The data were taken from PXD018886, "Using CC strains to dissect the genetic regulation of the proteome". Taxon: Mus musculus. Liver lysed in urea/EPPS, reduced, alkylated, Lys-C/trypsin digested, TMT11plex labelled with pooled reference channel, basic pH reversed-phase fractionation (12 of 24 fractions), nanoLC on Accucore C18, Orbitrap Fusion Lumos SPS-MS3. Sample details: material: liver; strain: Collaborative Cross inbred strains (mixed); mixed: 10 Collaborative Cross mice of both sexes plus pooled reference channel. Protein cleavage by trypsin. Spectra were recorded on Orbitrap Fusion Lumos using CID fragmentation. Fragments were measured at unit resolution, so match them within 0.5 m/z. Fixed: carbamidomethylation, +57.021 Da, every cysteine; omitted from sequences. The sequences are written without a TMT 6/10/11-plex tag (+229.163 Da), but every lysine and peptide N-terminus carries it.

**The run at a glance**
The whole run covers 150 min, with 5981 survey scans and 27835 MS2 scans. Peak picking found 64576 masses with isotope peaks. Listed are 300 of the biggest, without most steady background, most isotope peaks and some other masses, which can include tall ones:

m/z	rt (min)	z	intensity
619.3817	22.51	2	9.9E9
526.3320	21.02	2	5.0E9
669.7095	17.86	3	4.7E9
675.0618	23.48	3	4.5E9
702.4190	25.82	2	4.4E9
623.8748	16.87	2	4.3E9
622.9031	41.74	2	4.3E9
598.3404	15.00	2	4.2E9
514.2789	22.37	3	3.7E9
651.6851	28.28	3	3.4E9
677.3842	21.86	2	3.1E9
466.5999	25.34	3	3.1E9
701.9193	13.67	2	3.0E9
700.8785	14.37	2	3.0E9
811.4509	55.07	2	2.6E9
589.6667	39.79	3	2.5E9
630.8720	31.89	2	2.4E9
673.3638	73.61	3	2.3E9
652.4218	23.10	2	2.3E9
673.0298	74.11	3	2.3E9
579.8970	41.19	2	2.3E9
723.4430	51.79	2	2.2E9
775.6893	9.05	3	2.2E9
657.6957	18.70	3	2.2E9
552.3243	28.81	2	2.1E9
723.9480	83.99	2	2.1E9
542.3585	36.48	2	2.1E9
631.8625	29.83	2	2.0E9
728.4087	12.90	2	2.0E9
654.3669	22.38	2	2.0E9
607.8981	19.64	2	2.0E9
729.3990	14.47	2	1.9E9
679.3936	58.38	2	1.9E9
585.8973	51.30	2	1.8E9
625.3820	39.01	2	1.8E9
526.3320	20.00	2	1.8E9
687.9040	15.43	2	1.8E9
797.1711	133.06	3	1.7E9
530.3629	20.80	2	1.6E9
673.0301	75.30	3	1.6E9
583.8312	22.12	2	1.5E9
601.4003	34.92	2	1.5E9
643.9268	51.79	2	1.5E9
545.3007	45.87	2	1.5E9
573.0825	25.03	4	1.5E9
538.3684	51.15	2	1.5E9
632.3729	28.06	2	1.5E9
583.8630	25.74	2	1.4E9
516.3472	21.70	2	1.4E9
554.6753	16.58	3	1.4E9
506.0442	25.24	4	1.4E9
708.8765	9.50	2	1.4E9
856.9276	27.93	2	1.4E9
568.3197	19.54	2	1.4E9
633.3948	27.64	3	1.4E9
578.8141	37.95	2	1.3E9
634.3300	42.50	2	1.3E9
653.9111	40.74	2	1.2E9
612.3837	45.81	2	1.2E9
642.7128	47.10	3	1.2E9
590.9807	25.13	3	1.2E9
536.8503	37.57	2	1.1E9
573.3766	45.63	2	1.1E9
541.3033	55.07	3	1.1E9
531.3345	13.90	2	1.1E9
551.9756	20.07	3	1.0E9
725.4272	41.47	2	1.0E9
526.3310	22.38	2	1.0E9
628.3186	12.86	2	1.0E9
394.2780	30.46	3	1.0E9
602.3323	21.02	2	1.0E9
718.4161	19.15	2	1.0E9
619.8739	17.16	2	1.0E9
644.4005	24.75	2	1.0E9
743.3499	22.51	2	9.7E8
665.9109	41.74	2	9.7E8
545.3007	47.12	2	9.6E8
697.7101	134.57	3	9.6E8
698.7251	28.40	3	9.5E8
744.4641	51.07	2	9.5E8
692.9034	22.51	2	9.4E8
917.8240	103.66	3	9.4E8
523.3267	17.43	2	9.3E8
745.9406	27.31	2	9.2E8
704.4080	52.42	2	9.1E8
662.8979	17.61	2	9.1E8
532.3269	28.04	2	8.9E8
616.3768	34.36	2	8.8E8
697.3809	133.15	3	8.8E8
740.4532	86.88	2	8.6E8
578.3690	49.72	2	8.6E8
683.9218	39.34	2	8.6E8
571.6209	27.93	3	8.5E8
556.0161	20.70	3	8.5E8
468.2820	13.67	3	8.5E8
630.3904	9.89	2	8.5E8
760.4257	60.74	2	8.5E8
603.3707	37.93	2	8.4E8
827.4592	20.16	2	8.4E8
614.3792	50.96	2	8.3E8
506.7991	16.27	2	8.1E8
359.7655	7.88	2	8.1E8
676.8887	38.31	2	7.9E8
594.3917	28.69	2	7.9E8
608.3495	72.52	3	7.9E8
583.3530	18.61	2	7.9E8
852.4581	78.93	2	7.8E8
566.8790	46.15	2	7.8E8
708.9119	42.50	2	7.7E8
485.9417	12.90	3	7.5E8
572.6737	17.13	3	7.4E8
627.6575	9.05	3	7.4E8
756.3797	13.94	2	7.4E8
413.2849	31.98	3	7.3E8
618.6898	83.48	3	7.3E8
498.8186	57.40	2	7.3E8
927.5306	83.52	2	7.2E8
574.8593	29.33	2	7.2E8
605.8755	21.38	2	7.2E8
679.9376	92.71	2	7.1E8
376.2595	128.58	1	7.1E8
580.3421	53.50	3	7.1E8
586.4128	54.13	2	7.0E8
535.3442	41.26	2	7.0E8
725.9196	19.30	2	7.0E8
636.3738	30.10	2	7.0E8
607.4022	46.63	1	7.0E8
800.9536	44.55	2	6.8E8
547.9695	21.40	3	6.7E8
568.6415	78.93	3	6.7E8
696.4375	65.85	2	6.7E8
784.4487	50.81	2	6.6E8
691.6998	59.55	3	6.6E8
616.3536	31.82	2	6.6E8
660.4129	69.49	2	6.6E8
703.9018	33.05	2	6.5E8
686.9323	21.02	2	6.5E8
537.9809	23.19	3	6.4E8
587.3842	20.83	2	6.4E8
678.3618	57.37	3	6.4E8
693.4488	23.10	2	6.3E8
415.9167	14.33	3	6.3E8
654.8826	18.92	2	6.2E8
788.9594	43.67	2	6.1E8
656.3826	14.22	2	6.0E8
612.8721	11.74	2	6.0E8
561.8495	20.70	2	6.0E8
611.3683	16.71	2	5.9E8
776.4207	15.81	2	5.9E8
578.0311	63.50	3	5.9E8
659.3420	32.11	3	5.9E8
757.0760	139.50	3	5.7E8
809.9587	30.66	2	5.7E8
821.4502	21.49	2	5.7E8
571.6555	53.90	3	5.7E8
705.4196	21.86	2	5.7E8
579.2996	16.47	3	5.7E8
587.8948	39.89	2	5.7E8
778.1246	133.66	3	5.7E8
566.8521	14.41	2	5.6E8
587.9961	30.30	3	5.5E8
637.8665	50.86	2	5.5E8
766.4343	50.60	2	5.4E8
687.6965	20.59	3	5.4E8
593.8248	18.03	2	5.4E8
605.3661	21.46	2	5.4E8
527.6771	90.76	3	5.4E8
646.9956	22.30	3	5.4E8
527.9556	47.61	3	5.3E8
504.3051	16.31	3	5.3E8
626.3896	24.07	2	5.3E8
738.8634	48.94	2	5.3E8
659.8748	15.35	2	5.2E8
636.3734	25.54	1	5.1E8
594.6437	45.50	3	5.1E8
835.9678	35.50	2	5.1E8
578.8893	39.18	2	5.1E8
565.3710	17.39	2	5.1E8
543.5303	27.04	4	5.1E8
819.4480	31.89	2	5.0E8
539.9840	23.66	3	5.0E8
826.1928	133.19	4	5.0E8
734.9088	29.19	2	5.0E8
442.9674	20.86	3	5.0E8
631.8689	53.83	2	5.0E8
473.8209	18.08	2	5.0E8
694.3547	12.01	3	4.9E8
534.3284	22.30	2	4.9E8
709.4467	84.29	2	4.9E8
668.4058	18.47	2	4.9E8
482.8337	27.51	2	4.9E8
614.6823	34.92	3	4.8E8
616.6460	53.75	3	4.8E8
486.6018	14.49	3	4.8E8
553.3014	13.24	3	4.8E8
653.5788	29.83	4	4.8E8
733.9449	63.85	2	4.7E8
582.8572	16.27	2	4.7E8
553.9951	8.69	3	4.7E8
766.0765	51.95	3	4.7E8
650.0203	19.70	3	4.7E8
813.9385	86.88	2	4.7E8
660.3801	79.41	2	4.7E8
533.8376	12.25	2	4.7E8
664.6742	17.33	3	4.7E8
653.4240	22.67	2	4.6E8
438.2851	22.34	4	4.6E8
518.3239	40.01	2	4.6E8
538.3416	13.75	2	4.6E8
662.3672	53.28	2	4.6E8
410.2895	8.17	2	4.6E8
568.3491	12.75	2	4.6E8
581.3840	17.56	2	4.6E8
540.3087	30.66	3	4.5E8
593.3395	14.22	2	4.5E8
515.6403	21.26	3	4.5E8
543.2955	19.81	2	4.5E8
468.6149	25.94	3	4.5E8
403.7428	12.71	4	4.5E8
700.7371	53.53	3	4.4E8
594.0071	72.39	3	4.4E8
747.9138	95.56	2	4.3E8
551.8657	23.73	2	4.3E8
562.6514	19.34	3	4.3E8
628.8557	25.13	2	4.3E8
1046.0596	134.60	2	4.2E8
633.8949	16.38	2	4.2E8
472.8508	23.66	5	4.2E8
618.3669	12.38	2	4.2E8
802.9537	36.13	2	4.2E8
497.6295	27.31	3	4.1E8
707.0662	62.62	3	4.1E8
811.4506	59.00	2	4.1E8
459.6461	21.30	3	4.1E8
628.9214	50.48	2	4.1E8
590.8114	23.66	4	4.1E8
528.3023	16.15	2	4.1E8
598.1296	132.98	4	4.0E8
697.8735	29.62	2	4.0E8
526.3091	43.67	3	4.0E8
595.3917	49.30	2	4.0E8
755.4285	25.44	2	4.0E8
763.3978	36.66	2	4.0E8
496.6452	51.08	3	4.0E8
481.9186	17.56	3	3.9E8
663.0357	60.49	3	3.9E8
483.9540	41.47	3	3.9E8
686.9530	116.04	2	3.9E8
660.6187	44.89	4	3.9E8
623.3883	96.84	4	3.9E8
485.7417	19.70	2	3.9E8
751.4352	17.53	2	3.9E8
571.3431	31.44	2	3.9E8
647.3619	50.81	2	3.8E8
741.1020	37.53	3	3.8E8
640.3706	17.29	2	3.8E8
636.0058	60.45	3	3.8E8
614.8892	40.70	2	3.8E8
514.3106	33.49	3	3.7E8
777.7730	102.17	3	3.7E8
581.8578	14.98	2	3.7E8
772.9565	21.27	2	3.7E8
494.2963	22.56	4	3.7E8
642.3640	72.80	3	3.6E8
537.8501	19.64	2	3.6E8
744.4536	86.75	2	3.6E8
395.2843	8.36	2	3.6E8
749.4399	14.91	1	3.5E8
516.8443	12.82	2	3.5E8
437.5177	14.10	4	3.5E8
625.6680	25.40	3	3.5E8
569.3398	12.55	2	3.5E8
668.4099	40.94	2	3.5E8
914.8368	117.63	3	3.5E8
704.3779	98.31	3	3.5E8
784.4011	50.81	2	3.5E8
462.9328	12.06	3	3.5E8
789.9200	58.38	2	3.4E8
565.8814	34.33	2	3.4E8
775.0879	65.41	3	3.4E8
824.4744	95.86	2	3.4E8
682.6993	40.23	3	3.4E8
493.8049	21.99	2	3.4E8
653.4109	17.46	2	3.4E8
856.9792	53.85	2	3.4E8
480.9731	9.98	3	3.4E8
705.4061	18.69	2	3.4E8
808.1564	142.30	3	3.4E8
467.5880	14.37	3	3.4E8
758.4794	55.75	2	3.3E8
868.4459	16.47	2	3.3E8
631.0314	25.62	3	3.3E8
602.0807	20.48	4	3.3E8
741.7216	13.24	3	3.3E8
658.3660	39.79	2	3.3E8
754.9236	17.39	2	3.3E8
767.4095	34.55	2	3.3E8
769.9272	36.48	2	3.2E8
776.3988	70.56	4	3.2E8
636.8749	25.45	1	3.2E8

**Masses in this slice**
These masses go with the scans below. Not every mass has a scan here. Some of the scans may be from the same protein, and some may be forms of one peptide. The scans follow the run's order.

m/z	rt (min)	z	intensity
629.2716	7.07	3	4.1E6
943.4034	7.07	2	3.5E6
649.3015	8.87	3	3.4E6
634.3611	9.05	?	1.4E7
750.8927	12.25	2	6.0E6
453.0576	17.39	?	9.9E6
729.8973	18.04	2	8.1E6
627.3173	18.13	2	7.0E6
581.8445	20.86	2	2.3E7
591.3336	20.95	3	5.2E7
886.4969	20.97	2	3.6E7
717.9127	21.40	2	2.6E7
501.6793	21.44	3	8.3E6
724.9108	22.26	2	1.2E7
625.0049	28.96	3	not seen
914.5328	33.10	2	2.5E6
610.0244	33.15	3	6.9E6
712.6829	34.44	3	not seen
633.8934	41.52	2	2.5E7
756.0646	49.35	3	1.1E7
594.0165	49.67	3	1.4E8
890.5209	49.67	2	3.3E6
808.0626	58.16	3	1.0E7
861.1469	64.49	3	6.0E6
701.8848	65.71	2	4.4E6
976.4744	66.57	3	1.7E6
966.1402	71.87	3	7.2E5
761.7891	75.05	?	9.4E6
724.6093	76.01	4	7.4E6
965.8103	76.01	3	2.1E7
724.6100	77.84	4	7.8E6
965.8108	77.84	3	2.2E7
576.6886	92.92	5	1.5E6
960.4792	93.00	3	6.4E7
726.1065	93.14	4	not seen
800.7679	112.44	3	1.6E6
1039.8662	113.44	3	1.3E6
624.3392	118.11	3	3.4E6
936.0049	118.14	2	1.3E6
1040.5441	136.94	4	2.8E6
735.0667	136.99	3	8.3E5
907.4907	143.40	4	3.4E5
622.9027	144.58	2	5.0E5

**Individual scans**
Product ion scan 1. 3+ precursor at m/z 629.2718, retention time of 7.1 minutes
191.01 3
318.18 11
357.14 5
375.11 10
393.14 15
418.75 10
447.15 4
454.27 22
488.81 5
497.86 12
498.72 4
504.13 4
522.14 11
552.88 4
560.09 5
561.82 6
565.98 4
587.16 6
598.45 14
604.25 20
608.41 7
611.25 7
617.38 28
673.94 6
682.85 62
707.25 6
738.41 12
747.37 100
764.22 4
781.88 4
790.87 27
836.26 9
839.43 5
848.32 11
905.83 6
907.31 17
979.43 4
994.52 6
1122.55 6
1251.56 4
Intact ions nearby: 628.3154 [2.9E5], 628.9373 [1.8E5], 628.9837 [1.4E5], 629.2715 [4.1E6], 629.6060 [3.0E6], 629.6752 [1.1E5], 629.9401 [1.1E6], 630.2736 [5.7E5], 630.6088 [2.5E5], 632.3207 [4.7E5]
Explained peaks: 191.01 is y2; 393.14 is y4; 522.14 is y5; 764.22 is y7; 979.43 is y9; 707.25 is b5; 836.26 is b6; 418.75 is b6^2; 907.31 is b7; 454.27 is b7^2; 994.52 is b8; 497.86 is b8^2; 1122.55 is b9; 561.82 is b9^2; 1251.56 is b10; 682.85 is b11^2; 747.37 is b12^2; 790.87 is b13^2; 848.32 is b14^2; 905.83 is b15^2; 375.11 is y4-H2O; 504.13 is y5-H2O; 488.81 is b8-H2O^2; 552.88 is b9-H2O^2; 673.94 is b11-H2O^2; 738.41 is b12-H2O^2; 781.88 is b13-H2O^2; 839.43 is b14-H2O^2; 617.38 is b10-H2O^2 or y6-H2O
Proposed peptide: SSSSEEASQELESDDG
Certainty: almost certain, 99%
Runners-up: none close
Protein: PTB-containing, cubilin and LRP1-interacting protein (Pid1, Q3UBG2)

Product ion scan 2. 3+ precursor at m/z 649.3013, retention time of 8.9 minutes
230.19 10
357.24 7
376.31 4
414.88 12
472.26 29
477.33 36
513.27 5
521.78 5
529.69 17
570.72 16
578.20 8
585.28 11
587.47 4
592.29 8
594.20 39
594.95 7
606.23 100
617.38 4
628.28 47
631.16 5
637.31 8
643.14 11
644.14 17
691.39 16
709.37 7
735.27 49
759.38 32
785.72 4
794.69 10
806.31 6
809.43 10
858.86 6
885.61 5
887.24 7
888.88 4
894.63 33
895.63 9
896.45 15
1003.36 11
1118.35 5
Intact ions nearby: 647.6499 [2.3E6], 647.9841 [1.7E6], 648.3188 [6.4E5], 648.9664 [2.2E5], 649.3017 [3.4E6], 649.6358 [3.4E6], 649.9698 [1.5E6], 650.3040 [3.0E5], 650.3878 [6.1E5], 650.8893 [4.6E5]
Explained peaks: 376.31 is y1; 477.33 is y2; 592.29 is y3; 691.39 is y4; 806.31 is y5; 472.26 is y6^2; 529.69 is y7^2; 594.20 is y8^2; 709.37 is y10^2; 809.43 is y12^2; 759.38 is b5; 1003.36 is b7; 570.72 is b8^2; 628.28 is b9^2; 735.27 is b11^2; 785.72 is b12^2; 585.28 is y8-H2O^2
Proposed peptide: VAEDDEDDDVDTK, carrying a sodium ion in place of a proton (+21.982 Da) at an undetermined site
Certainty: highly likely, 90%
Runners-up: none close
Protein: Prothymosin alpha (Ptma, P26350)

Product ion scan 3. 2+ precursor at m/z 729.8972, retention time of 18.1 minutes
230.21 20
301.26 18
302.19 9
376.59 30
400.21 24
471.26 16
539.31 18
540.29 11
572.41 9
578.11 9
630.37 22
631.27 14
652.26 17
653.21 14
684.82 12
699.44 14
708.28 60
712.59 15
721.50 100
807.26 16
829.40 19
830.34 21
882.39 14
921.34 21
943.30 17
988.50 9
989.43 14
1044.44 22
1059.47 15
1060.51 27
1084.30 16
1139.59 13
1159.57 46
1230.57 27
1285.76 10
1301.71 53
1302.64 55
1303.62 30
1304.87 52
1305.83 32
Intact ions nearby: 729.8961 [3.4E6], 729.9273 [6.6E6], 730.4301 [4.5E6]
Explained peaks: 539.31 is y2; 652.26 is y3; 578.11 is b3; 807.26 is b5
Proposed peptide: GCMTQLYK
Certainty: about even, 40%
Runners-up: anything else [about even, 60%]
Protein: Plasma kallikrein (Klkb1, P26262), if the peptide is right

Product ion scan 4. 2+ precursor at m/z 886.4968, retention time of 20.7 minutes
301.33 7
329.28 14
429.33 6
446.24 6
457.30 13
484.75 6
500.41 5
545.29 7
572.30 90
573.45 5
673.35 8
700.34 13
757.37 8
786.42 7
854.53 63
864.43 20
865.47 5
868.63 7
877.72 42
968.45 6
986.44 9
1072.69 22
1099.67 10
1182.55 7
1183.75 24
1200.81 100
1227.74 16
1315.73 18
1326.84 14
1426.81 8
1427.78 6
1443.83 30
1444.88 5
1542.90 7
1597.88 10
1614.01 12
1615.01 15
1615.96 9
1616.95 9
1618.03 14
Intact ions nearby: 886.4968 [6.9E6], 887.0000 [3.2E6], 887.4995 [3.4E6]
Explained peaks: 446.24 is y4; 545.29 is y5; 673.35 is y6; 786.42 is y7; 1072.69 is y10; 1200.81 is y11; 1315.73 is y12; 1443.83 is y13; 329.28 is b1; 457.30 is b2; 572.30 is b3; 700.34 is b4; 757.37 is b5; 986.44 is b7; 1099.67 is b8; 1227.74 is b9; 1326.84 is b10; 1597.88 is b13; 1182.55 is y11-H2O; 1183.75 is y11-NH3; 1426.81 is y13-NH3; 868.63 is b6-NH3; 968.45 is b7-H2O; 301.33 is a1; 877.72 is precursor-H2O^2; 573.45 is b3 M+1; 1444.88 is y13 M+1
Proposed peptide: VQDQGQTLQVTGLR
Certainty: almost certain, 99%
Runners-up: none close
Protein: Aldehyde dehydrogenase family 16 member A1 (Aldh16a1, Q571I9)

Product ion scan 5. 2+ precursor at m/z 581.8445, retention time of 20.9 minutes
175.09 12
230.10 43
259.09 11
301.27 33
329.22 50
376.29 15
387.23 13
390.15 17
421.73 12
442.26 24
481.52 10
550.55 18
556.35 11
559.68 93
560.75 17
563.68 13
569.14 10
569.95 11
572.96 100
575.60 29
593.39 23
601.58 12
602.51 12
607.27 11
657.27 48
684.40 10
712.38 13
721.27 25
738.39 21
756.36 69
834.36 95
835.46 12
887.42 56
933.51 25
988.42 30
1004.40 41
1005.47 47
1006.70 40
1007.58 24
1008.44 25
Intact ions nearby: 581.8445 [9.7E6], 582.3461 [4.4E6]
Explained peaks: 175.09 is y1; 607.27 is y5; 721.27 is y6; 834.36 is y7; 329.22 is b1; 442.26 is b2; 556.35 is b3; 657.27 is b4; 756.36 is b5; 887.42 is b6; 988.42 is b7; 259.09 is y2-NH3; 390.15 is y3-NH3; 738.39 is b5-H2O; 301.27 is a1; 572.96 is precursor-H2O^2; 835.46 is y7 M+1
Proposed peptide: VLNTVMTR
Certainty: almost certain, 99%
Runners-up: none close
Protein: 3'-5' exoribonuclease HELZ2 (Helz2, E9QAM5)

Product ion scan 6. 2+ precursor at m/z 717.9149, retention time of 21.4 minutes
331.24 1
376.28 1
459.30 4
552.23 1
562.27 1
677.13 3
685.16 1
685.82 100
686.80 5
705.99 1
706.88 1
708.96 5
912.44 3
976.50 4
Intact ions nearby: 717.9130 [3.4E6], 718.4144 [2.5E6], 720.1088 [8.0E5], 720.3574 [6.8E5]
Explained peaks: 376.28 is y1; 562.27 is y2; 976.50 is y6; 331.24 is b1; 459.30 is b2; 708.96 is precursor-H2O^2
Proposed peptide: TQPM(+15.99)GLWK
Certainty: highly likely, 90%
Runners-up: none close
Protein: Alpha-methylacyl-CoA racemase (Amacr, O09174)

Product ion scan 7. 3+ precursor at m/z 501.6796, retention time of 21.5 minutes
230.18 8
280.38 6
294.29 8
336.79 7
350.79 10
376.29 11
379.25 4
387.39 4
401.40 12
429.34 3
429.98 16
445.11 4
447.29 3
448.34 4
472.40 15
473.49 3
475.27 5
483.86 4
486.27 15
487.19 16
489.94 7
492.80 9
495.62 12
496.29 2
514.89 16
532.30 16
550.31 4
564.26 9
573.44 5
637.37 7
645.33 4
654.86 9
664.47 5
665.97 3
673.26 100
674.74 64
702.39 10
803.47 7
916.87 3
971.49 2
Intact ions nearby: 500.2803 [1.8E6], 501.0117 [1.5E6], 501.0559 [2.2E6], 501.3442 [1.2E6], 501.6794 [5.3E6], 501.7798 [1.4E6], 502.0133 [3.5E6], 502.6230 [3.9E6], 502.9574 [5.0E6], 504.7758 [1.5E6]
Explained peaks: 376.29 is y1; 475.27 is y2; 532.30 is y3; 645.33 is y4; 702.39 is y5; 803.47 is y6; 294.29 is b1^2; 350.79 is b2^2; 401.40 is b3^2; 429.98 is b4^2; 971.49 is b5; 486.27 is b5^2; 514.89 is b6^2; 564.26 is b7^2; 495.62 is precursor-H2O^3
Proposed peptide: KITGLGVK
Certainty: almost certain, 99%
Runners-up: none close
Protein: Regucalcin (Rgn, Q64374)

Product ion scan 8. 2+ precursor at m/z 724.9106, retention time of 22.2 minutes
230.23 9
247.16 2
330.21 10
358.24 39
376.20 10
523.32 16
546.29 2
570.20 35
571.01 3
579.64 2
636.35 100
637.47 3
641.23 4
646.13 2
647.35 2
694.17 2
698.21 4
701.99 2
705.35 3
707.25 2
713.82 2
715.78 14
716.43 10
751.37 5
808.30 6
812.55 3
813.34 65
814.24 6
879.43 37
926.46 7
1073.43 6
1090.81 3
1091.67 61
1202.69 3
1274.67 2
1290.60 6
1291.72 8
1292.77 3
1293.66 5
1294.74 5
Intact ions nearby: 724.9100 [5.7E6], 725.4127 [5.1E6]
Explained peaks: 376.20 is y1; 523.32 is y2; 636.35 is y3; 751.37 is y4; 808.30 is y5; 879.43 is y6; 1091.67 is y8; 546.29 is y8^2; 570.20 is b3; 641.23 is b4; 698.21 is b5; 813.34 is b6; 926.46 is b7; 1073.43 is b8; 330.21 is a1; 358.24 is b1 or y1-H2O; 715.78 is precursor-H2O^2; 571.01 is b3 M+1; 637.47 is y3 M+1; 814.24 is b6 M+1
Proposed peptide: QPDAGN(+0.98)IFK
Certainty: almost certain, 99%
Runners-up: none close
Protein: Regucalcin (Rgn, Q64374)

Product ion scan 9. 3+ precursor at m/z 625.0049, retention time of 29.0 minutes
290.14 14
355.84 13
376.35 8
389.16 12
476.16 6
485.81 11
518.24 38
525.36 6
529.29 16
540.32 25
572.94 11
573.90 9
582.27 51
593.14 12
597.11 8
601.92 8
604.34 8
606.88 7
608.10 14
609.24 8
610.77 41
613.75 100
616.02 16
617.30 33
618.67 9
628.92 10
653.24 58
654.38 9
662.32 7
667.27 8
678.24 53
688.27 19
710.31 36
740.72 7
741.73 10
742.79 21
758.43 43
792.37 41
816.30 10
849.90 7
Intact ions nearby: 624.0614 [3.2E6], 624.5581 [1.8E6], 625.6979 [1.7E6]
Explained peaks: 290.14 is y2; 389.16 is y3; 518.24 is y4; 617.30 is y5; 688.27 is y6; 816.30 is y7; 582.27 is y10^2; 610.77 is y11^2; 667.27 is y12^2; 540.32 is b4; 653.24 is b5; 710.31 is b6; 355.84 is b6^2; 485.81 is b8^2; 529.29 is b9^2; 593.14 is b10^2; 628.92 is b11^2; 678.24 is b12^2; 742.79 is b13^2; 792.37 is b14^2; 849.90 is b15^2; 601.92 is y11-H2O^2; 654.38 is b5 M+1
Proposed peptide: APAAIGPYSQAVQ(+0.98)VDR
Certainty: almost certain, 99%
Runners-up: none close
Protein: 2-iminobutanoate/2-iminopropanoate deaminase (Rida, P52760)

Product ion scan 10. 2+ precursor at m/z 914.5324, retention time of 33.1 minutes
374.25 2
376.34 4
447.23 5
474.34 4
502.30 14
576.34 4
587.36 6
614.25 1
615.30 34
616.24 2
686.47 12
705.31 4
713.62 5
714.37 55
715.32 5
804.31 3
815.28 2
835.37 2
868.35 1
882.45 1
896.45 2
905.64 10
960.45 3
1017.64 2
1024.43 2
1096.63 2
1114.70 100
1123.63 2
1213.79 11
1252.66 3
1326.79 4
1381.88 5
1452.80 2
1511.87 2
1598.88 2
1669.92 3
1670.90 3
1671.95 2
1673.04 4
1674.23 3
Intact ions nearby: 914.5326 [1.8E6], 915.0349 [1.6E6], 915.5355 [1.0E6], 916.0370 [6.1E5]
Explained peaks: 376.34 is y1; 447.23 is y2; 576.34 is y3; 705.31 is y4; 804.31 is y5; 960.45 is y7; 1017.64 is y8; 1114.70 is y9; 1213.79 is y10; 1326.79 is y11; 374.25 is b2; 502.30 is b3; 615.30 is b4; 714.37 is b5; 1123.63 is b10; 1252.66 is b11; 1381.88 is b12; 1452.80 is b13; 1096.63 is y9-H2O; 474.34 is a3; 587.36 is a4; 686.47 is a5; 905.64 is precursor-H2O^2; 616.24 is b4 M+1; 715.32 is b5 M+1
Proposed peptide: SGQLVPGGVVEEAK
Certainty: almost certain, 99%
Runners-up: none close
Protein: 2-iminobutanoate/2-iminopropanoate deaminase (Rida, P52760)

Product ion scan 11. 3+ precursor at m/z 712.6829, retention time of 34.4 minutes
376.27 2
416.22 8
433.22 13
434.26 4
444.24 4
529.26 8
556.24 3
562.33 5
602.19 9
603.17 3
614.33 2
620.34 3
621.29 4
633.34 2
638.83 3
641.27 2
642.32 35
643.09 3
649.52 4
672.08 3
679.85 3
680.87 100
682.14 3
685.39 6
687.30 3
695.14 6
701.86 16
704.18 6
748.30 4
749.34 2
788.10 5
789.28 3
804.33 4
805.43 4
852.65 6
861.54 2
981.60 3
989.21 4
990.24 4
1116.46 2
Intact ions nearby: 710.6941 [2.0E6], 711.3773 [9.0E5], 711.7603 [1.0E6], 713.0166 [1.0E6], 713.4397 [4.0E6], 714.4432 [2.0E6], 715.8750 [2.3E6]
Explained peaks: 376.27 is y1; 433.22 is y2; 562.33 is y3; 633.34 is y4; 748.30 is y5; 602.19 is b3; 416.22 is y2-NH3; 434.26 is y2 M+1; 603.17 is b3 M+1; 749.34 is y5 M+1
Proposed peptide: DEQIPDGMCIDAEGK
Certainty: almost certain, 99%
Runners-up: none close
Protein: Regucalcin (Rgn, Q64374)

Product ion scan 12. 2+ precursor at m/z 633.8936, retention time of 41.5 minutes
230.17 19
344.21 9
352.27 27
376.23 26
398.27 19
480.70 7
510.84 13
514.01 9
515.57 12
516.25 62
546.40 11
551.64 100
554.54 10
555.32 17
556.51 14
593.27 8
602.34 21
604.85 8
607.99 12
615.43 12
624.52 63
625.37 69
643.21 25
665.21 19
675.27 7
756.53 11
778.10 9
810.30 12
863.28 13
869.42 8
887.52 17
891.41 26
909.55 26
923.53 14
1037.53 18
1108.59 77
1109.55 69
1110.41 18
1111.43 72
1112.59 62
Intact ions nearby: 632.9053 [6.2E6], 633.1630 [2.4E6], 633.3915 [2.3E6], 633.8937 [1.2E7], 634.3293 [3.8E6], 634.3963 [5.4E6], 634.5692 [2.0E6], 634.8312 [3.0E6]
Explained peaks: 376.23 is y1; 602.34 is y3; 810.30 is y5; 923.53 is y6; 344.21 is b1; 665.21 is b4; 891.41 is b6; 624.52 is precursor-H2O^2
Proposed peptide: NLGEILK + a sodium ion in place of a proton (+21.982 Da) (site open)
Certainty: highly likely, 90%
Runners-up: none close
Protein: 2-iminobutanoate/2-iminopropanoate deaminase (Rida, P52760) (or a close relative)

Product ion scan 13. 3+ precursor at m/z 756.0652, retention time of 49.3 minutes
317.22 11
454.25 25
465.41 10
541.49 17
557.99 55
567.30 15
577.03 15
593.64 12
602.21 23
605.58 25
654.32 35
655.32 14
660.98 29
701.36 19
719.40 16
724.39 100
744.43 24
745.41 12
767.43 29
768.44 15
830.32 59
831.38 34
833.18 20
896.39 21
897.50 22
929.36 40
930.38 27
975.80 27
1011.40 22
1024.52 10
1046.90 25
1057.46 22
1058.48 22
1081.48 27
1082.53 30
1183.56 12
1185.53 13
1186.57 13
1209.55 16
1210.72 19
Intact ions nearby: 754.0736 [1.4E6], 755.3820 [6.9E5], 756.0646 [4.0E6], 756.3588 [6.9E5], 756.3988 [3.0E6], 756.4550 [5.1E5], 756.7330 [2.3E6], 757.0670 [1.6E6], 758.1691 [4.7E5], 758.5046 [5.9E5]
Explained peaks: 317.22 is y3; 454.25 is y4; 567.30 is y5; 654.32 is y6; 767.43 is y7; 896.39 is y8; 1024.52 is y9; 1081.48 is y10; 541.49 is y10^2; 577.03 is y11^2; 1209.55 is y12; 605.58 is y12^2; 833.18 is y16^2; 602.21 is b3; 701.36 is b4; 830.32 is b5; 929.36 is b6; 1057.46 is b7; 557.99 is b8^2; 1185.53 is b9; 975.80 is b16^2; 1011.40 is b17^2; 1046.90 is b18^2; 655.32 is y6 M+1; 768.44 is y7 M+1; 831.38 is b5 M+1; 930.38 is b6 M+1
Proposed peptide: AWDVEVQGAGQELSLHAAR
Certainty: almost certain, 99%
Runners-up: none close
Protein: Aldehyde dehydrogenase family 16 member A1 (Aldh16a1, Q571I9)

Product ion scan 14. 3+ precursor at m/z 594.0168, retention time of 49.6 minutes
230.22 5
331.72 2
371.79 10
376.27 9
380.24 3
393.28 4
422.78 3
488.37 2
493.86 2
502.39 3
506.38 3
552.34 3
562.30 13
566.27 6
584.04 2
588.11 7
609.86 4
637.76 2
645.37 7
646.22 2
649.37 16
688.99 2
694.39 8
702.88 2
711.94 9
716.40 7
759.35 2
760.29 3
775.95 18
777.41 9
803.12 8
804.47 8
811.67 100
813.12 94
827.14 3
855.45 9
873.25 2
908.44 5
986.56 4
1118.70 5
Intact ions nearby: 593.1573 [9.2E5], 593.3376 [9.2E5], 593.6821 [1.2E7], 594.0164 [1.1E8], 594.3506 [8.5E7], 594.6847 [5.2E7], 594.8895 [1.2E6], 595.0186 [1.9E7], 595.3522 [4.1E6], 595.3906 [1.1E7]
Explained peaks: 376.27 is y1; 562.30 is y2; 649.37 is y3; 777.41 is y4; 908.44 is y5; 1118.70 is y7; 637.76 is y8^2; 393.28 is b1; 506.38 is b2; 566.27 is b7^2; 609.86 is b8^2; 702.88 is b9^2; 488.37 is b2-H2O; 645.37 is b3-NH3; 855.45 is b5-NH3; 986.56 is b6-NH3; 646.22 is b3-NH3 M+1
Proposed peptide: YIRPLMQSWK
Certainty: almost certain, 99%
Runners-up: none close
Protein: Peroxisomal acyl-coenzyme A oxidase 2 (Acox2, Q9QXD1)

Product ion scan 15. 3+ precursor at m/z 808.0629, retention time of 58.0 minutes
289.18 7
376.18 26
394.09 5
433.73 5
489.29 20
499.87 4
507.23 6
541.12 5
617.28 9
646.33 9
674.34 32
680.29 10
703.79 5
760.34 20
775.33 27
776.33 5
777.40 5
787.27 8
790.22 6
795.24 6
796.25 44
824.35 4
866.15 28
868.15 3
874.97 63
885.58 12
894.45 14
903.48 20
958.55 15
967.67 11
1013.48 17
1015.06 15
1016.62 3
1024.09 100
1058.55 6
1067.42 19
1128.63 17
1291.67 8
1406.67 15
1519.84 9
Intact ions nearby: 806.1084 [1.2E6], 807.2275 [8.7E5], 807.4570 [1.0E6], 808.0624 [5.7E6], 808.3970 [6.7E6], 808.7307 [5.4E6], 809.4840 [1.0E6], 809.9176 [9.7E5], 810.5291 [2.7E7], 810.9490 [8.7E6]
Explained peaks: 376.18 is y3; 489.29 is y4; 617.28 is y5; 674.34 is y6; 775.33 is y7; 903.48 is y8; 1016.62 is y9; 680.29 is b4; 795.24 is b5; 433.73 is b6^2; 1013.48 is b7; 507.23 is b7^2; 1128.63 is b8; 1291.67 is b9; 646.33 is b9^2; 1406.67 is b10; 703.79 is b10^2; 1519.84 is b11; 760.34 is b11^2; 824.35 is b12^2; 874.97 is b13^2; 967.67 is b15^2; 1024.09 is b16^2; 1067.42 is b17^2; 885.58 is y8-H2O; 499.87 is y9-H2O^2; 894.45 is b14-H2O^2; 958.55 is b15-H2O^2; 1015.06 is b16-H2O^2; 1058.55 is b17-H2O^2; 866.15 is b13-H2O^2 or b6; 776.33 is y7 M+1
Proposed peptide: SYTVDAFDYDLQTGQISNR
Certainty: almost certain, 99%
Runners-up: none close
Protein: Regucalcin (Rgn, Q64374)

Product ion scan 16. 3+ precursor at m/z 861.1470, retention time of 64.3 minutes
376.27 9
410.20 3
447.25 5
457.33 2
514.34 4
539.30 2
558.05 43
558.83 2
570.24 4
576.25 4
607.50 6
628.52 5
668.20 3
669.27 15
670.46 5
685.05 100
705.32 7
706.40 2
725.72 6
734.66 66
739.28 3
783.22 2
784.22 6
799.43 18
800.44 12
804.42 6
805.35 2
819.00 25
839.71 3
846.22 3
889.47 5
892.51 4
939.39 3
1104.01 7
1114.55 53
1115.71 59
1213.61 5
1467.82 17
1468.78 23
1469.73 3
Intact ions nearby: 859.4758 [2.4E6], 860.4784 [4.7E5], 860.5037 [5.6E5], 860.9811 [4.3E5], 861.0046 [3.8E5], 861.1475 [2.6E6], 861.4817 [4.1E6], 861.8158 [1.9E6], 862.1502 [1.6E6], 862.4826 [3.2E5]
Compared with scan 10, this peptide measures about 753.37 Da heavier. Shared peaks include scan 10's y1, y2, y3, y4, y5, y9 and y10. Shifted by that mass: scan 10's b5 to 1467.82 (b13 here).
Explained peaks: 376.27 is y1; 447.25 is y2; 576.25 is y3; 705.32 is y4; 804.42 is y5; 1114.55 is y9; 558.05 is y9^2; 1213.61 is y10; 607.50 is y10^2; 514.34 is b3; 799.43 is b6; 628.52 is b11^2; 685.05 is b12^2; 1467.82 is b13; 734.66 is b13^2; 889.47 is b17^2; 706.40 is y4 M+1; 800.44 is b6 M+1; 805.35 is y5 M+1
Proposed peptide: GQVGLDPSSGQLVPGGVVEEAK
Certainty: highly likely, 90%
Runners-up: none close
Protein: 2-iminobutanoate/2-iminopropanoate deaminase (Rida, P52760)

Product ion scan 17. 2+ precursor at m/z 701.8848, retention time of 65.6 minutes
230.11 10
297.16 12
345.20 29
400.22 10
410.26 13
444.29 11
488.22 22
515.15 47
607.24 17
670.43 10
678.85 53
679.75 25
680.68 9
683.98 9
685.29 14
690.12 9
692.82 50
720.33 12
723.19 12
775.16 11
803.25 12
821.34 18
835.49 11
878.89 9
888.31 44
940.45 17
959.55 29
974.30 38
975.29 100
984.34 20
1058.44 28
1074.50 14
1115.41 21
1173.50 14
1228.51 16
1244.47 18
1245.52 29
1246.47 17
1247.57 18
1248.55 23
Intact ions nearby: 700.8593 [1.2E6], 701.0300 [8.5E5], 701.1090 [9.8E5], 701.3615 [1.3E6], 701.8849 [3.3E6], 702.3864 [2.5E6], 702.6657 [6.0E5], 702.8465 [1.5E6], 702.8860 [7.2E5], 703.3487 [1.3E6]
Explained peaks: 1058.44 is y8; 345.20 is b1; 444.29 is b2; 607.24 is b3; 720.33 is b4; 821.34 is b5; 984.34 is b6; 1115.41 is b7; 1228.51 is b8; 803.25 is b5-H2O; 692.82 is precursor-H2O^2
Proposed peptide: DVYLTYMLR
Certainty: almost certain, 99%
Runners-up: none close
Protein: TraB domain-containing protein (Trabd, Q99JY4)

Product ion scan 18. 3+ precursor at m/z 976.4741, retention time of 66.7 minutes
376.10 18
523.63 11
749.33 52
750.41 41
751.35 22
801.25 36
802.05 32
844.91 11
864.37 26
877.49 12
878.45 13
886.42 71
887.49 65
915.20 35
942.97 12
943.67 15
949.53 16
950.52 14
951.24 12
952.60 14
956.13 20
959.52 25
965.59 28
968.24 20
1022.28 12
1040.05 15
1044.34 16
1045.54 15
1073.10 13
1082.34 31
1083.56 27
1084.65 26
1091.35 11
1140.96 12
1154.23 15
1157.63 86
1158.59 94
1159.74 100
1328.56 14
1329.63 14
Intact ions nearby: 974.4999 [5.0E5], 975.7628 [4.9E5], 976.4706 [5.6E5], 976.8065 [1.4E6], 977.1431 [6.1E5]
Explained peaks: 376.10 is y1; 749.33 is y4; 1082.34 is y6; 915.20 is b7; 1044.34 is b8; 1157.63 is b9; 801.25 is b13^2; 844.91 is b14^2
Proposed peptide: GLGLESEELPSQMSSADW(+31.99)PEM(+15.99)K
Certainty: about even, 40%
Runners-up: anything else [about even, 60%]
Protein: Alpha-methylacyl-CoA racemase (Amacr, O09174), if the peptide is right

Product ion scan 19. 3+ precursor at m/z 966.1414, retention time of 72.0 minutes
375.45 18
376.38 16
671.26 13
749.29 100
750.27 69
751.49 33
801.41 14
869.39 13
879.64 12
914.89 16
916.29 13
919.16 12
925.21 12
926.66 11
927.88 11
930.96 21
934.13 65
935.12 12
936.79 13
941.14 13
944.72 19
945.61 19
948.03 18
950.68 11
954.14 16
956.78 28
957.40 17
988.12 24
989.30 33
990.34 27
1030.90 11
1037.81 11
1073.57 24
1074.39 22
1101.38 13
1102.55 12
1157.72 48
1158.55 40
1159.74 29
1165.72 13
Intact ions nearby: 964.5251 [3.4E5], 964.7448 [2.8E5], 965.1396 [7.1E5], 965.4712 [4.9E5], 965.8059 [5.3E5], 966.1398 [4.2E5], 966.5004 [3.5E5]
Explained peaks: 749.29 is y4; 375.45 is y4^2; 1157.72 is b9; 801.41 is b13^2; 879.64 is b15-H2O^2; 1158.55 is b9 M+1
Proposed peptide: GLGLESEELPSQ(+0.98)MSSADWPEM(+15.99)K
Certainty: less likely, 25%
Runners-up: GLGLESEELPSQMSSADWPEM(+15.99)K picked at isotope +1 [less likely, 25%]; anything else [about even, 50%]
Protein: Alpha-methylacyl-CoA racemase (Amacr, O09174), if the peptide is right

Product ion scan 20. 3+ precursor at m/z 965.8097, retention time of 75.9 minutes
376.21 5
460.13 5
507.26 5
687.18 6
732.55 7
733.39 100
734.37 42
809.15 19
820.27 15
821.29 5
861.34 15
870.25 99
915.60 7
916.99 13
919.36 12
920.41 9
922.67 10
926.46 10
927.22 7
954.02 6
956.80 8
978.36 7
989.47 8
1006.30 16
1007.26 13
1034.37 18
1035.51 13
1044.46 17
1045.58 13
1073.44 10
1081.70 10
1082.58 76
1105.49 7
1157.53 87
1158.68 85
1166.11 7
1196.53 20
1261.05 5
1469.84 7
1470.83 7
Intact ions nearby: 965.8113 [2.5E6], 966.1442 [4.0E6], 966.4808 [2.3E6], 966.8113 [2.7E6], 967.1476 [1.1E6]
Explained peaks: 376.21 is y1; 507.26 is y2; 733.39 is y4; 919.36 is y5; 460.13 is y5^2; 1034.37 is y6; 1105.49 is y7; 870.25 is y13^2; 926.46 is y14^2; 915.60 is b7; 1044.46 is b8; 1157.53 is b9; 1469.84 is b12; 809.15 is b13^2; 989.47 is b17^2; 1081.70 is b18^2; 1261.05 is b21^2; 922.67 is b16-H2O^2; 861.34 is y13-NH3^2 or y13-H2O^2; 1073.44 is b18-H2O^2 or b18-NH3^2; 734.37 is y4 M+1; 920.41 is y5 M+1; 1035.51 is y6 M+1; 1045.58 is b8 M+1; 1470.83 is b12 M+1
Proposed peptide: GLGLESEELPSQM(+15.99)SSADWPEMK
Certainty: almost certain, 99%
Runners-up: none close
Protein: Alpha-methylacyl-CoA racemase (Amacr, O09174)

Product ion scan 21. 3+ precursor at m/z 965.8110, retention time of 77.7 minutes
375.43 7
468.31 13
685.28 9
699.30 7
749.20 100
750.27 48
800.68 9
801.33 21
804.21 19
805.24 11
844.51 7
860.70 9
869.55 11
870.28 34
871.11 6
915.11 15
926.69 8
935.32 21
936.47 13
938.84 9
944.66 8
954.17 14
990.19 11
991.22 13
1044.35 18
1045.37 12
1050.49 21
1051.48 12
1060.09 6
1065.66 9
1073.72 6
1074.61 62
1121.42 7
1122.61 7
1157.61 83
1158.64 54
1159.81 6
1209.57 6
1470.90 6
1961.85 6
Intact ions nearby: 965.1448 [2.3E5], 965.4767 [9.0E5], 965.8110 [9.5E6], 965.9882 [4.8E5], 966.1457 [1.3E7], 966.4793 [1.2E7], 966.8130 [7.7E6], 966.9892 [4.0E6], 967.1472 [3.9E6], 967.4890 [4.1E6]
The same precursor as scan 20, but 2 min later. A modification may sit on another residue here, which would move the fragments between the two sites. Recurring here: that scan's b8, b9, y13^2 and y14^2.
Explained peaks: 749.20 is y4; 375.43 is y4^2; 935.32 is y5; 468.31 is y5^2; 1050.49 is y6; 1121.42 is y7; 870.28 is y13^2; 926.69 is y14^2; 991.22 is y15^2; 699.30 is b5; 1044.35 is b8; 1157.61 is b9; 801.33 is b13^2; 844.51 is b14^2; 1073.72 is b18^2; 1122.61 is b19^2; 860.70 is y13-H2O^2; 915.11 is b7 or b16-NH3^2; 750.27 is y4 M+1; 936.47 is y5 M+1; 1045.37 is b8 M+1; 1051.48 is y6 M+1; 1158.64 is b9 M+1
Proposed peptide: GLGLESEELPSQMSSADWPEM(+15.99)K
Certainty: highly likely, 90%
Runners-up: none close
Protein: Alpha-methylacyl-CoA racemase (Amacr, O09174)

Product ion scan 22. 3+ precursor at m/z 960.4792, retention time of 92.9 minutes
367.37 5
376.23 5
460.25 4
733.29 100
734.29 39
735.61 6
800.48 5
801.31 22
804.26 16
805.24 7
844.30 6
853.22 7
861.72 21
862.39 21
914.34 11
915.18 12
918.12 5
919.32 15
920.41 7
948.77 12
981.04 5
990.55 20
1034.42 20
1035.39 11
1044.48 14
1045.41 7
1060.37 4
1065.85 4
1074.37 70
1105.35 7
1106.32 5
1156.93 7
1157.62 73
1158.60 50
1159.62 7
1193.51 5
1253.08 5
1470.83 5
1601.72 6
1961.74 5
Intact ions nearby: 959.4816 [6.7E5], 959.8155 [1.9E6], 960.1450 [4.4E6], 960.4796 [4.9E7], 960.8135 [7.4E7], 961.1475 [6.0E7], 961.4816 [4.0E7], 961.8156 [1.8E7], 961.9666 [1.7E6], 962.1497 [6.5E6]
Relative to scan 20, the neutral mass is about 15.99 Da lighter. Recurring here: scan 20's b8, b9, y1, y4, y5, y5^2, y6 and y7. Shifted by that mass, divided by the ion's charge: scan 20's b13^2 to 801.31, b17^2 to 981.04.
Explained peaks: 376.23 is y1; 733.29 is y4; 367.37 is y4^2; 919.32 is y5; 460.25 is y5^2; 1034.42 is y6; 1105.35 is y7; 861.72 is y13^2; 1044.48 is b8; 1157.62 is b9; 735.61 is b12^2; 801.31 is b13^2; 844.30 is b14^2; 981.04 is b17^2; 1074.37 is b18^2; 804.26 is y12-H2O^2; 914.34 is b16-H2O^2; 915.18 is b7 or b16-NH3^2; 734.29 is y4 M+1; 920.41 is y5 M+1; 1035.39 is y6 M+1; 1045.41 is b8 M+1; 1106.32 is y7 M+1; 1158.60 is b9 M+1
Proposed peptide: GLGLESEELPSQMSSADWPEMK
Certainty: highly likely, 90%
Runners-up: none close
Protein: Alpha-methylacyl-CoA racemase (Amacr, O09174)

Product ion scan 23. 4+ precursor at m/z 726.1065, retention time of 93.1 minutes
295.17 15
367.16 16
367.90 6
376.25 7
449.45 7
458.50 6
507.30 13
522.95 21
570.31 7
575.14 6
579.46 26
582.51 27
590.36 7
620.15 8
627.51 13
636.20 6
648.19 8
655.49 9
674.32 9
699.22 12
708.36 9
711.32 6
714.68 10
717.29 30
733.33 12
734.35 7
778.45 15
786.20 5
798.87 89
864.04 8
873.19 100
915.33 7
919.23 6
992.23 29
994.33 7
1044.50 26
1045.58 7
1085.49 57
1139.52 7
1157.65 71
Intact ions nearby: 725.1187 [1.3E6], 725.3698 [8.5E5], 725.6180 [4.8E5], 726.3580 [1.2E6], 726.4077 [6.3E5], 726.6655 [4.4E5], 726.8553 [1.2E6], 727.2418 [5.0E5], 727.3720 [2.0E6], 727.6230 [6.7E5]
Against scan 22, this peptide measures about 21.98 Da heavier. Recurring here: scan 22's b8, b9, y1, y4 and y4^2. Shifted by that mass, divided by the ion's charge: that scan's b17^2 to 992.23, b18^2 to 1085.49, y13^2 to 873.19.
Explained peaks: 376.25 is y1; 507.30 is y2; 636.20 is y3; 733.33 is y4; 367.16 is y4^2; 717.29 is y10^2; 873.19 is y13^2; 570.31 is b4; 915.33 is b7; 1044.50 is b8; 522.95 is b8^2; 1157.65 is b9; 579.46 is b9^2; 992.23 is b17^2; 1085.49 is b18^2; 864.04 is y13-H2O^2; 1139.52 is b9-H2O; 734.35 is y4 M+1; 1045.58 is b8 M+1
Proposed peptide: GLGLESEELPSQMSSADWPEMK with a sodium ion in place of a proton (+21.982 Da); the site is not settled
Certainty: highly likely, 90%
Runners-up: none close
Protein: Alpha-methylacyl-CoA racemase (Amacr, O09174)

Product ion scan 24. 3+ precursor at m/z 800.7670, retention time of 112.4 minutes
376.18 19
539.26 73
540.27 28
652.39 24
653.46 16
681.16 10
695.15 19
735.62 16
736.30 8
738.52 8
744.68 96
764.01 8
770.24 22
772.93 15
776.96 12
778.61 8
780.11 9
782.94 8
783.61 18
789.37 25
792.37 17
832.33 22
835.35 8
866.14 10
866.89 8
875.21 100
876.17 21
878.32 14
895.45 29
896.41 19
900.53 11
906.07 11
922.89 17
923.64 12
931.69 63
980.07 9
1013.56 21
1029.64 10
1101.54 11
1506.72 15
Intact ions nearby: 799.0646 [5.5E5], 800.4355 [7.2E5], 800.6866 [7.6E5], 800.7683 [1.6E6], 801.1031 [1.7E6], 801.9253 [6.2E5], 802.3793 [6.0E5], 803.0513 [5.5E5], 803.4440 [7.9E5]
Explained peaks: 376.18 is y1; 539.26 is y2; 652.39 is y3; 895.45 is y5; 980.07 is y15^2; 1101.54 is b8; 875.21 is b14^2; 931.69 is b15^2; 744.68 is b12-H2O^2; 866.14 is b14-H2O^2; 866.89 is b14-NH3^2; 540.27 is y2 M+1; 896.41 is y5 M+1
Proposed peptide: VLLADMNDFGTVNEIYK
Certainty: highly likely, 90%
Runners-up: none close
Protein: 2-iminobutanoate/2-iminopropanoate deaminase (Rida, P52760)

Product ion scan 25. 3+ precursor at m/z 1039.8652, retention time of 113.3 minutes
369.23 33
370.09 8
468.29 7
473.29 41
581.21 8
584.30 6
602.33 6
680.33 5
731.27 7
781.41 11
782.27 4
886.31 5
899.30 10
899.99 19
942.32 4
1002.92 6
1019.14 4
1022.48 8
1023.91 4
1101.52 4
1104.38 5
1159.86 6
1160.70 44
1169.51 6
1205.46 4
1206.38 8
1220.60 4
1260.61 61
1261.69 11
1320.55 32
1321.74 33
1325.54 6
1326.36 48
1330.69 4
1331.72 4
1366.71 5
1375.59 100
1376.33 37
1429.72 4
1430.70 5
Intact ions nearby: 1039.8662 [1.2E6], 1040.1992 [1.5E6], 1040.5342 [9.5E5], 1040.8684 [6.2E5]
Explained peaks: 369.23 is y3; 468.29 is y4; 581.21 is y5; 680.33 is y6; 781.41 is y7; 899.99 is y16^2; 1104.38 is b6; 1205.46 is b7; 1320.55 is b8; 886.31 is b12^2; 1169.51 is b17^2; 1325.54 is b20^2; 1375.59 is b21^2; 370.09 is y3 M+1; 782.27 is y7 M+1; 1321.74 is b8 M+1
Proposed peptide: YFCQLYTDPPQESYTTITVLVPPR
Certainty: highly likely, 90%
Runners-up: none close
Protein: Cell adhesion molecule 1 (Cadm1, Q8R5M8)

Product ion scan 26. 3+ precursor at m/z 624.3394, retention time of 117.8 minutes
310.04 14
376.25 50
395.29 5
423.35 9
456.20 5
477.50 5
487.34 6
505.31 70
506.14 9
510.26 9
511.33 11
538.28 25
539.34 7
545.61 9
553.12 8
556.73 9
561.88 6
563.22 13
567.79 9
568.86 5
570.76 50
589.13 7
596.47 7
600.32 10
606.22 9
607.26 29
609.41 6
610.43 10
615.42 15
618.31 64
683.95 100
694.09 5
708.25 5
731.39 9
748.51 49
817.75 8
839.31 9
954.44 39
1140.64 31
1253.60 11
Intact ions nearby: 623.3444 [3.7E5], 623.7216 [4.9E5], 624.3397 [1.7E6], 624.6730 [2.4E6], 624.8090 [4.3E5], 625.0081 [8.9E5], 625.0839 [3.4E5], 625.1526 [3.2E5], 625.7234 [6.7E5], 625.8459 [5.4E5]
Explained peaks: 376.25 is y1; 505.31 is y2; 618.31 is y3; 310.04 is y3^2; 731.39 is y4; 708.25 is b4; 839.31 is b5; 954.44 is b6; 1140.64 is b7; 570.76 is b7^2; 1253.60 is b8; 683.95 is b9^2; 748.51 is b10^2; 487.34 is y2-H2O; 600.32 is y3-H2O; 561.88 is b7-H2O^2; 506.14 is y2 M+1
Proposed peptide: VSEYMDWILEK
Certainty: almost certain, 99%
Runners-up: none close
Protein: Plasma kallikrein (Klkb1, P26262)

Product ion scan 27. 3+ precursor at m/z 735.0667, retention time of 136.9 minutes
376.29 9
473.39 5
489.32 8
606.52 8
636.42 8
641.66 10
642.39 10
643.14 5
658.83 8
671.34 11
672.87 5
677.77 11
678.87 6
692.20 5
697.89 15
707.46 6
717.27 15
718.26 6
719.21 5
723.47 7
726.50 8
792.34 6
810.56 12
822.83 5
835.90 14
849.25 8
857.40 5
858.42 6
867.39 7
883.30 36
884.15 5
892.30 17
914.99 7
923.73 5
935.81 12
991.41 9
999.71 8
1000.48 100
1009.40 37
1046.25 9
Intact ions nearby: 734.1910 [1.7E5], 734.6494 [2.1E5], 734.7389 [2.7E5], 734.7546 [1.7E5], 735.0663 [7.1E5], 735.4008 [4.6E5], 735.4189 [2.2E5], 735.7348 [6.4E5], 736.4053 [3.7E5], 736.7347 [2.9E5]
Explained peaks: 857.40 is b7; 606.52 is b11^2; 677.77 is b13^2; 835.90 is b16^2; 892.30 is b17^2; 935.81 is b18^2; 1009.40 is b19^2; 726.50 is b6-H2O; 883.30 is b17-H2O^2; 1000.48 is b19-H2O^2
Proposed peptide: DLSAAGIGLLAAATQSLSM(+15.99)PA
Certainty: about even, 60%
Runners-up: anything else [about even, 40%]
Protein: Matrin-3 (Matr3, Q8K310), if the peptide is right

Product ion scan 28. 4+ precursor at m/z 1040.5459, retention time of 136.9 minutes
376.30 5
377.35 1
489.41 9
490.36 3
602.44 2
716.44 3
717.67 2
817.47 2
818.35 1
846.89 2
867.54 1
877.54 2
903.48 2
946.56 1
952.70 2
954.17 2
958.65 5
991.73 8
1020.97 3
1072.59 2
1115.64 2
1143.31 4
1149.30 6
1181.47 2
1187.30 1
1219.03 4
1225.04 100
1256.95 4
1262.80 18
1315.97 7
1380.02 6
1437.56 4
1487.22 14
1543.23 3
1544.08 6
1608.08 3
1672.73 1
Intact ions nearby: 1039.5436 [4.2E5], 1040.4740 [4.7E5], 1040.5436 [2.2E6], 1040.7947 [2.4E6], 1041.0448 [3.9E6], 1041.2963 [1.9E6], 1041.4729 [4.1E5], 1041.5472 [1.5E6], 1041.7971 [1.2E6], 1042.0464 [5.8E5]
Explained peaks: 376.30 is y1; 489.41 is y2; 602.44 is y3; 716.44 is y4; 946.56 is y6; 867.54 is b6; 1543.23 is b27^2; 377.35 is y1 M+1; 490.36 is y2 M+1
Proposed peptide: VVDNPIYLSDM(+15.99)GAALTGAESHELQDVLEETNILK
Certainty: highly likely, 90%
Runners-up: none close
Protein: Lon protease homolog, mitochondrial (Lonp1, Q8CGK3)

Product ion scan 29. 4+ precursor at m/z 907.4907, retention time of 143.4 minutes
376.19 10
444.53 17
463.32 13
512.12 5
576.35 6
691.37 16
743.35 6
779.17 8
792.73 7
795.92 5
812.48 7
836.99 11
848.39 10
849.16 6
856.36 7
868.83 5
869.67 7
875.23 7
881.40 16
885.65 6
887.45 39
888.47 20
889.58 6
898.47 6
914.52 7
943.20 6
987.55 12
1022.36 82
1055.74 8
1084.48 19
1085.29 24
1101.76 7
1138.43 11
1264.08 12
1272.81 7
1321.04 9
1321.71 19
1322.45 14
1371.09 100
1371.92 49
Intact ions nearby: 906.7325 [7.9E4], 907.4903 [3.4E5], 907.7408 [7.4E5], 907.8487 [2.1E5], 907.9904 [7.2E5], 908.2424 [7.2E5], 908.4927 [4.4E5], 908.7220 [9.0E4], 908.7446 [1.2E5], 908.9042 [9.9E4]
Explained peaks: 376.19 is y1; 463.32 is y2; 576.35 is y3; 691.37 is y4; 887.45 is y6; 444.53 is y6^2; 1101.76 is y8; 848.39 is y20^3; 743.35 is b5; 856.36 is b6; 943.20 is b15^2; 1264.08 is b20^2; 1371.09 is b22^2; 1084.48 is b8 or y8-NH3; 888.47 is y6 M+1
Proposed peptide: SALLELLDPEQNANFLDHYLDVPVDLSK
Certainty: highly likely, 90%
Runners-up: none close
Protein: Lon protease homolog, mitochondrial (Lonp1, Q8CGK3)

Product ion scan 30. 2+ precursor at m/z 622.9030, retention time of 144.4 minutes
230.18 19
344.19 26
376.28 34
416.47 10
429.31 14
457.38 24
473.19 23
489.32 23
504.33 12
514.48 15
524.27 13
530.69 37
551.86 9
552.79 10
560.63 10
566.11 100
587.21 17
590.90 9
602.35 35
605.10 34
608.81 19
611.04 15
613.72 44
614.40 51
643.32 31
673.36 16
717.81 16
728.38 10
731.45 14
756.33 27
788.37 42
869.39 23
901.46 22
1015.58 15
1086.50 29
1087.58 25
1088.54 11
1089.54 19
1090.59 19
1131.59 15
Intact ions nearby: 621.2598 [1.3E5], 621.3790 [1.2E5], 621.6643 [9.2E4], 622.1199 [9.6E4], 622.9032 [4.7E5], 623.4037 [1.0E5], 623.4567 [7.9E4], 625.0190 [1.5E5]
Relative to scan 12, this peptide measures about 21.98 Da lighter. Recurring here: scan 12's b1, y1 and y3. Shifted by that mass: scan 12's b4 to 643.32, b6 to 869.39, y5 to 788.37, y6 to 901.46.
Explained peaks: 376.28 is y1; 489.32 is y2; 602.35 is y3; 731.45 is y4; 788.37 is y5; 901.46 is y6; 344.19 is b1; 457.38 is b2; 514.48 is b3; 643.32 is b4; 756.33 is b5; 869.39 is b6; 429.31 is a2; 728.38 is a5; 613.72 is precursor-H2O^2
Proposed peptide: NLGEILK
Certainty: highly likely, 90%
Runners-up: NLGEIIK [less likely, 10%]
Protein: 2-iminobutanoate/2-iminopropanoate deaminase (Rida, P52760) (or a close relative)

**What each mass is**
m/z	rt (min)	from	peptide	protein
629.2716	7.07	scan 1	SSSSEEASQELESDDG	Pid1
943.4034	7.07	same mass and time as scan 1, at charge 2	SSSSEEASQELESDDG	Pid1
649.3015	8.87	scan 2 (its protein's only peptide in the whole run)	VAEDDEDDDVDTK and a sodium ion in place of a proton (+21.982 Da), position not fixed by the fragments	Ptma (rests on one peptide)
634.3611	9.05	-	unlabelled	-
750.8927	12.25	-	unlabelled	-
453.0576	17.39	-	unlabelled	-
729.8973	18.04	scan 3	GCMTQLYK (only a guess)	Klkb1, if the peptide is right
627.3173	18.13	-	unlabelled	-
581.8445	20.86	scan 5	VLNTVMTR	Helz2
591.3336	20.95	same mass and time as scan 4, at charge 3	VQDQGQTLQVTGLR	Aldh16a1
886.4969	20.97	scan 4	VQDQGQTLQVTGLR	Aldh16a1
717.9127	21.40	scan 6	TQPM(+15.99)GLWK	Amacr
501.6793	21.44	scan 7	KITGLGVK	Rgn
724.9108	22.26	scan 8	QPDAGN(+0.98)IFK	Rgn
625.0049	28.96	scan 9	APAAIGPYSQAVQ(+0.98)VDR	Rida
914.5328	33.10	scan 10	SGQLVPGGVVEEAK	Rida
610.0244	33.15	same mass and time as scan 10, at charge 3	SGQLVPGGVVEEAK	Rida
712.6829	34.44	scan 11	DEQIPDGMCIDAEGK	Rgn
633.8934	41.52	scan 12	NLGEILK with a sodium ion in place of a proton (+21.982 Da); the site is not settled	Rida (or a close relative)
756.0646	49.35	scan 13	AWDVEVQGAGQELSLHAAR	Aldh16a1
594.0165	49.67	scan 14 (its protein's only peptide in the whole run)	YIRPLMQSWK	Acox2 (rests on one peptide)
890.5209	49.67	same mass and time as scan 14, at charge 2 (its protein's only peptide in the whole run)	YIRPLMQSWK	Acox2 (rests on one peptide)
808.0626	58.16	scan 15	SYTVDAFDYDLQTGQISNR	Rgn
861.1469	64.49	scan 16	GQVGLDPSSGQLVPGGVVEEAK	Rida
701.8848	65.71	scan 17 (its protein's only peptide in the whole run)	DVYLTYMLR	Trabd (rests on one peptide)
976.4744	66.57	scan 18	GLGLESEELPSQMSSADW(+31.99)PEM(+15.99)K (only a guess)	Amacr, if the peptide is right
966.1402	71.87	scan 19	GLGLESEELPSQ(+0.98)MSSADWPEM(+15.99)K (only a guess)	Amacr, if the peptide is right
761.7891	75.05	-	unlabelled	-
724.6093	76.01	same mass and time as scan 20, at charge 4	GLGLESEELPSQM(+15.99)SSADWPEMK	Amacr
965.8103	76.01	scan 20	GLGLESEELPSQM(+15.99)SSADWPEMK	Amacr
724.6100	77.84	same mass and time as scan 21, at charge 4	GLGLESEELPSQMSSADWPEM(+15.99)K	Amacr
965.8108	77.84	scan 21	GLGLESEELPSQMSSADWPEM(+15.99)K	Amacr
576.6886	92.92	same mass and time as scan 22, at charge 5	GLGLESEELPSQMSSADWPEMK	Amacr
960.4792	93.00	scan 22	GLGLESEELPSQMSSADWPEMK	Amacr
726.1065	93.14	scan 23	GLGLESEELPSQMSSADWPEMK with a sodium ion in place of a proton (+21.982 Da); the site is not settled	Amacr
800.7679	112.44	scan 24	VLLADMNDFGTVNEIYK	Rida
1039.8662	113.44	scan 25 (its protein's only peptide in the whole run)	YFCQLYTDPPQESYTTITVLVPPR	Cadm1 (rests on one peptide)
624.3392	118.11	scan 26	VSEYMDWILEK	Klkb1
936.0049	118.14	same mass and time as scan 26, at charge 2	VSEYMDWILEK	Klkb1
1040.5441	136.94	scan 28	VVDNPIYLSDM(+15.99)GAALTGAESHELQDVLEETNILK	Lonp1
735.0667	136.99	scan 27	DLSAAGIGLLAAATQSLSM(+15.99)PA (uncertain)	Matr3, if the peptide is right
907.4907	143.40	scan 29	SALLELLDPEQNANFLDHYLDVPVDLSK	Lonp1
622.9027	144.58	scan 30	NLGEILK	Rida (or a close relative)

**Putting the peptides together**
- Scans 4 and 13: 2 peptides of Aldehyde dehydrogenase family 16 member A1 (Aldh16a1, Q571I9). These scans cover residues 638-651 and 774-792 of its 802 residues.
- Scans 6, 20, 21, 22 and 23: 2 peptides of Alpha-methylacyl-CoA racemase (Amacr, O09174). These scans cover residues 197-204 and 246-267 of its 381 residues. Scans 18 and 19 may belong here too.
- Scans 7, 8, 11 and 15: 4 peptides of Regucalcin (Rgn, Q64374). These scans cover residues 172-190, 199-213 and 275-290 of its 299 residues.
- Scans 9, 10, 12, 16, 24 and 30: 5 peptides of 2-iminobutanoate/2-iminopropanoate deaminase (Rida, P52760). These scans cover residues 14-29, 35-56, 61-67 and 81-97 of its 135 residues. 1 of the peptides could also come from a close relative.
- Scans 28 and 29: 2 peptides of Lon protease homolog, mitochondrial (Lonp1, Q8CGK3). These scans cover residues 313-346 and 594-621 of its 949 residues.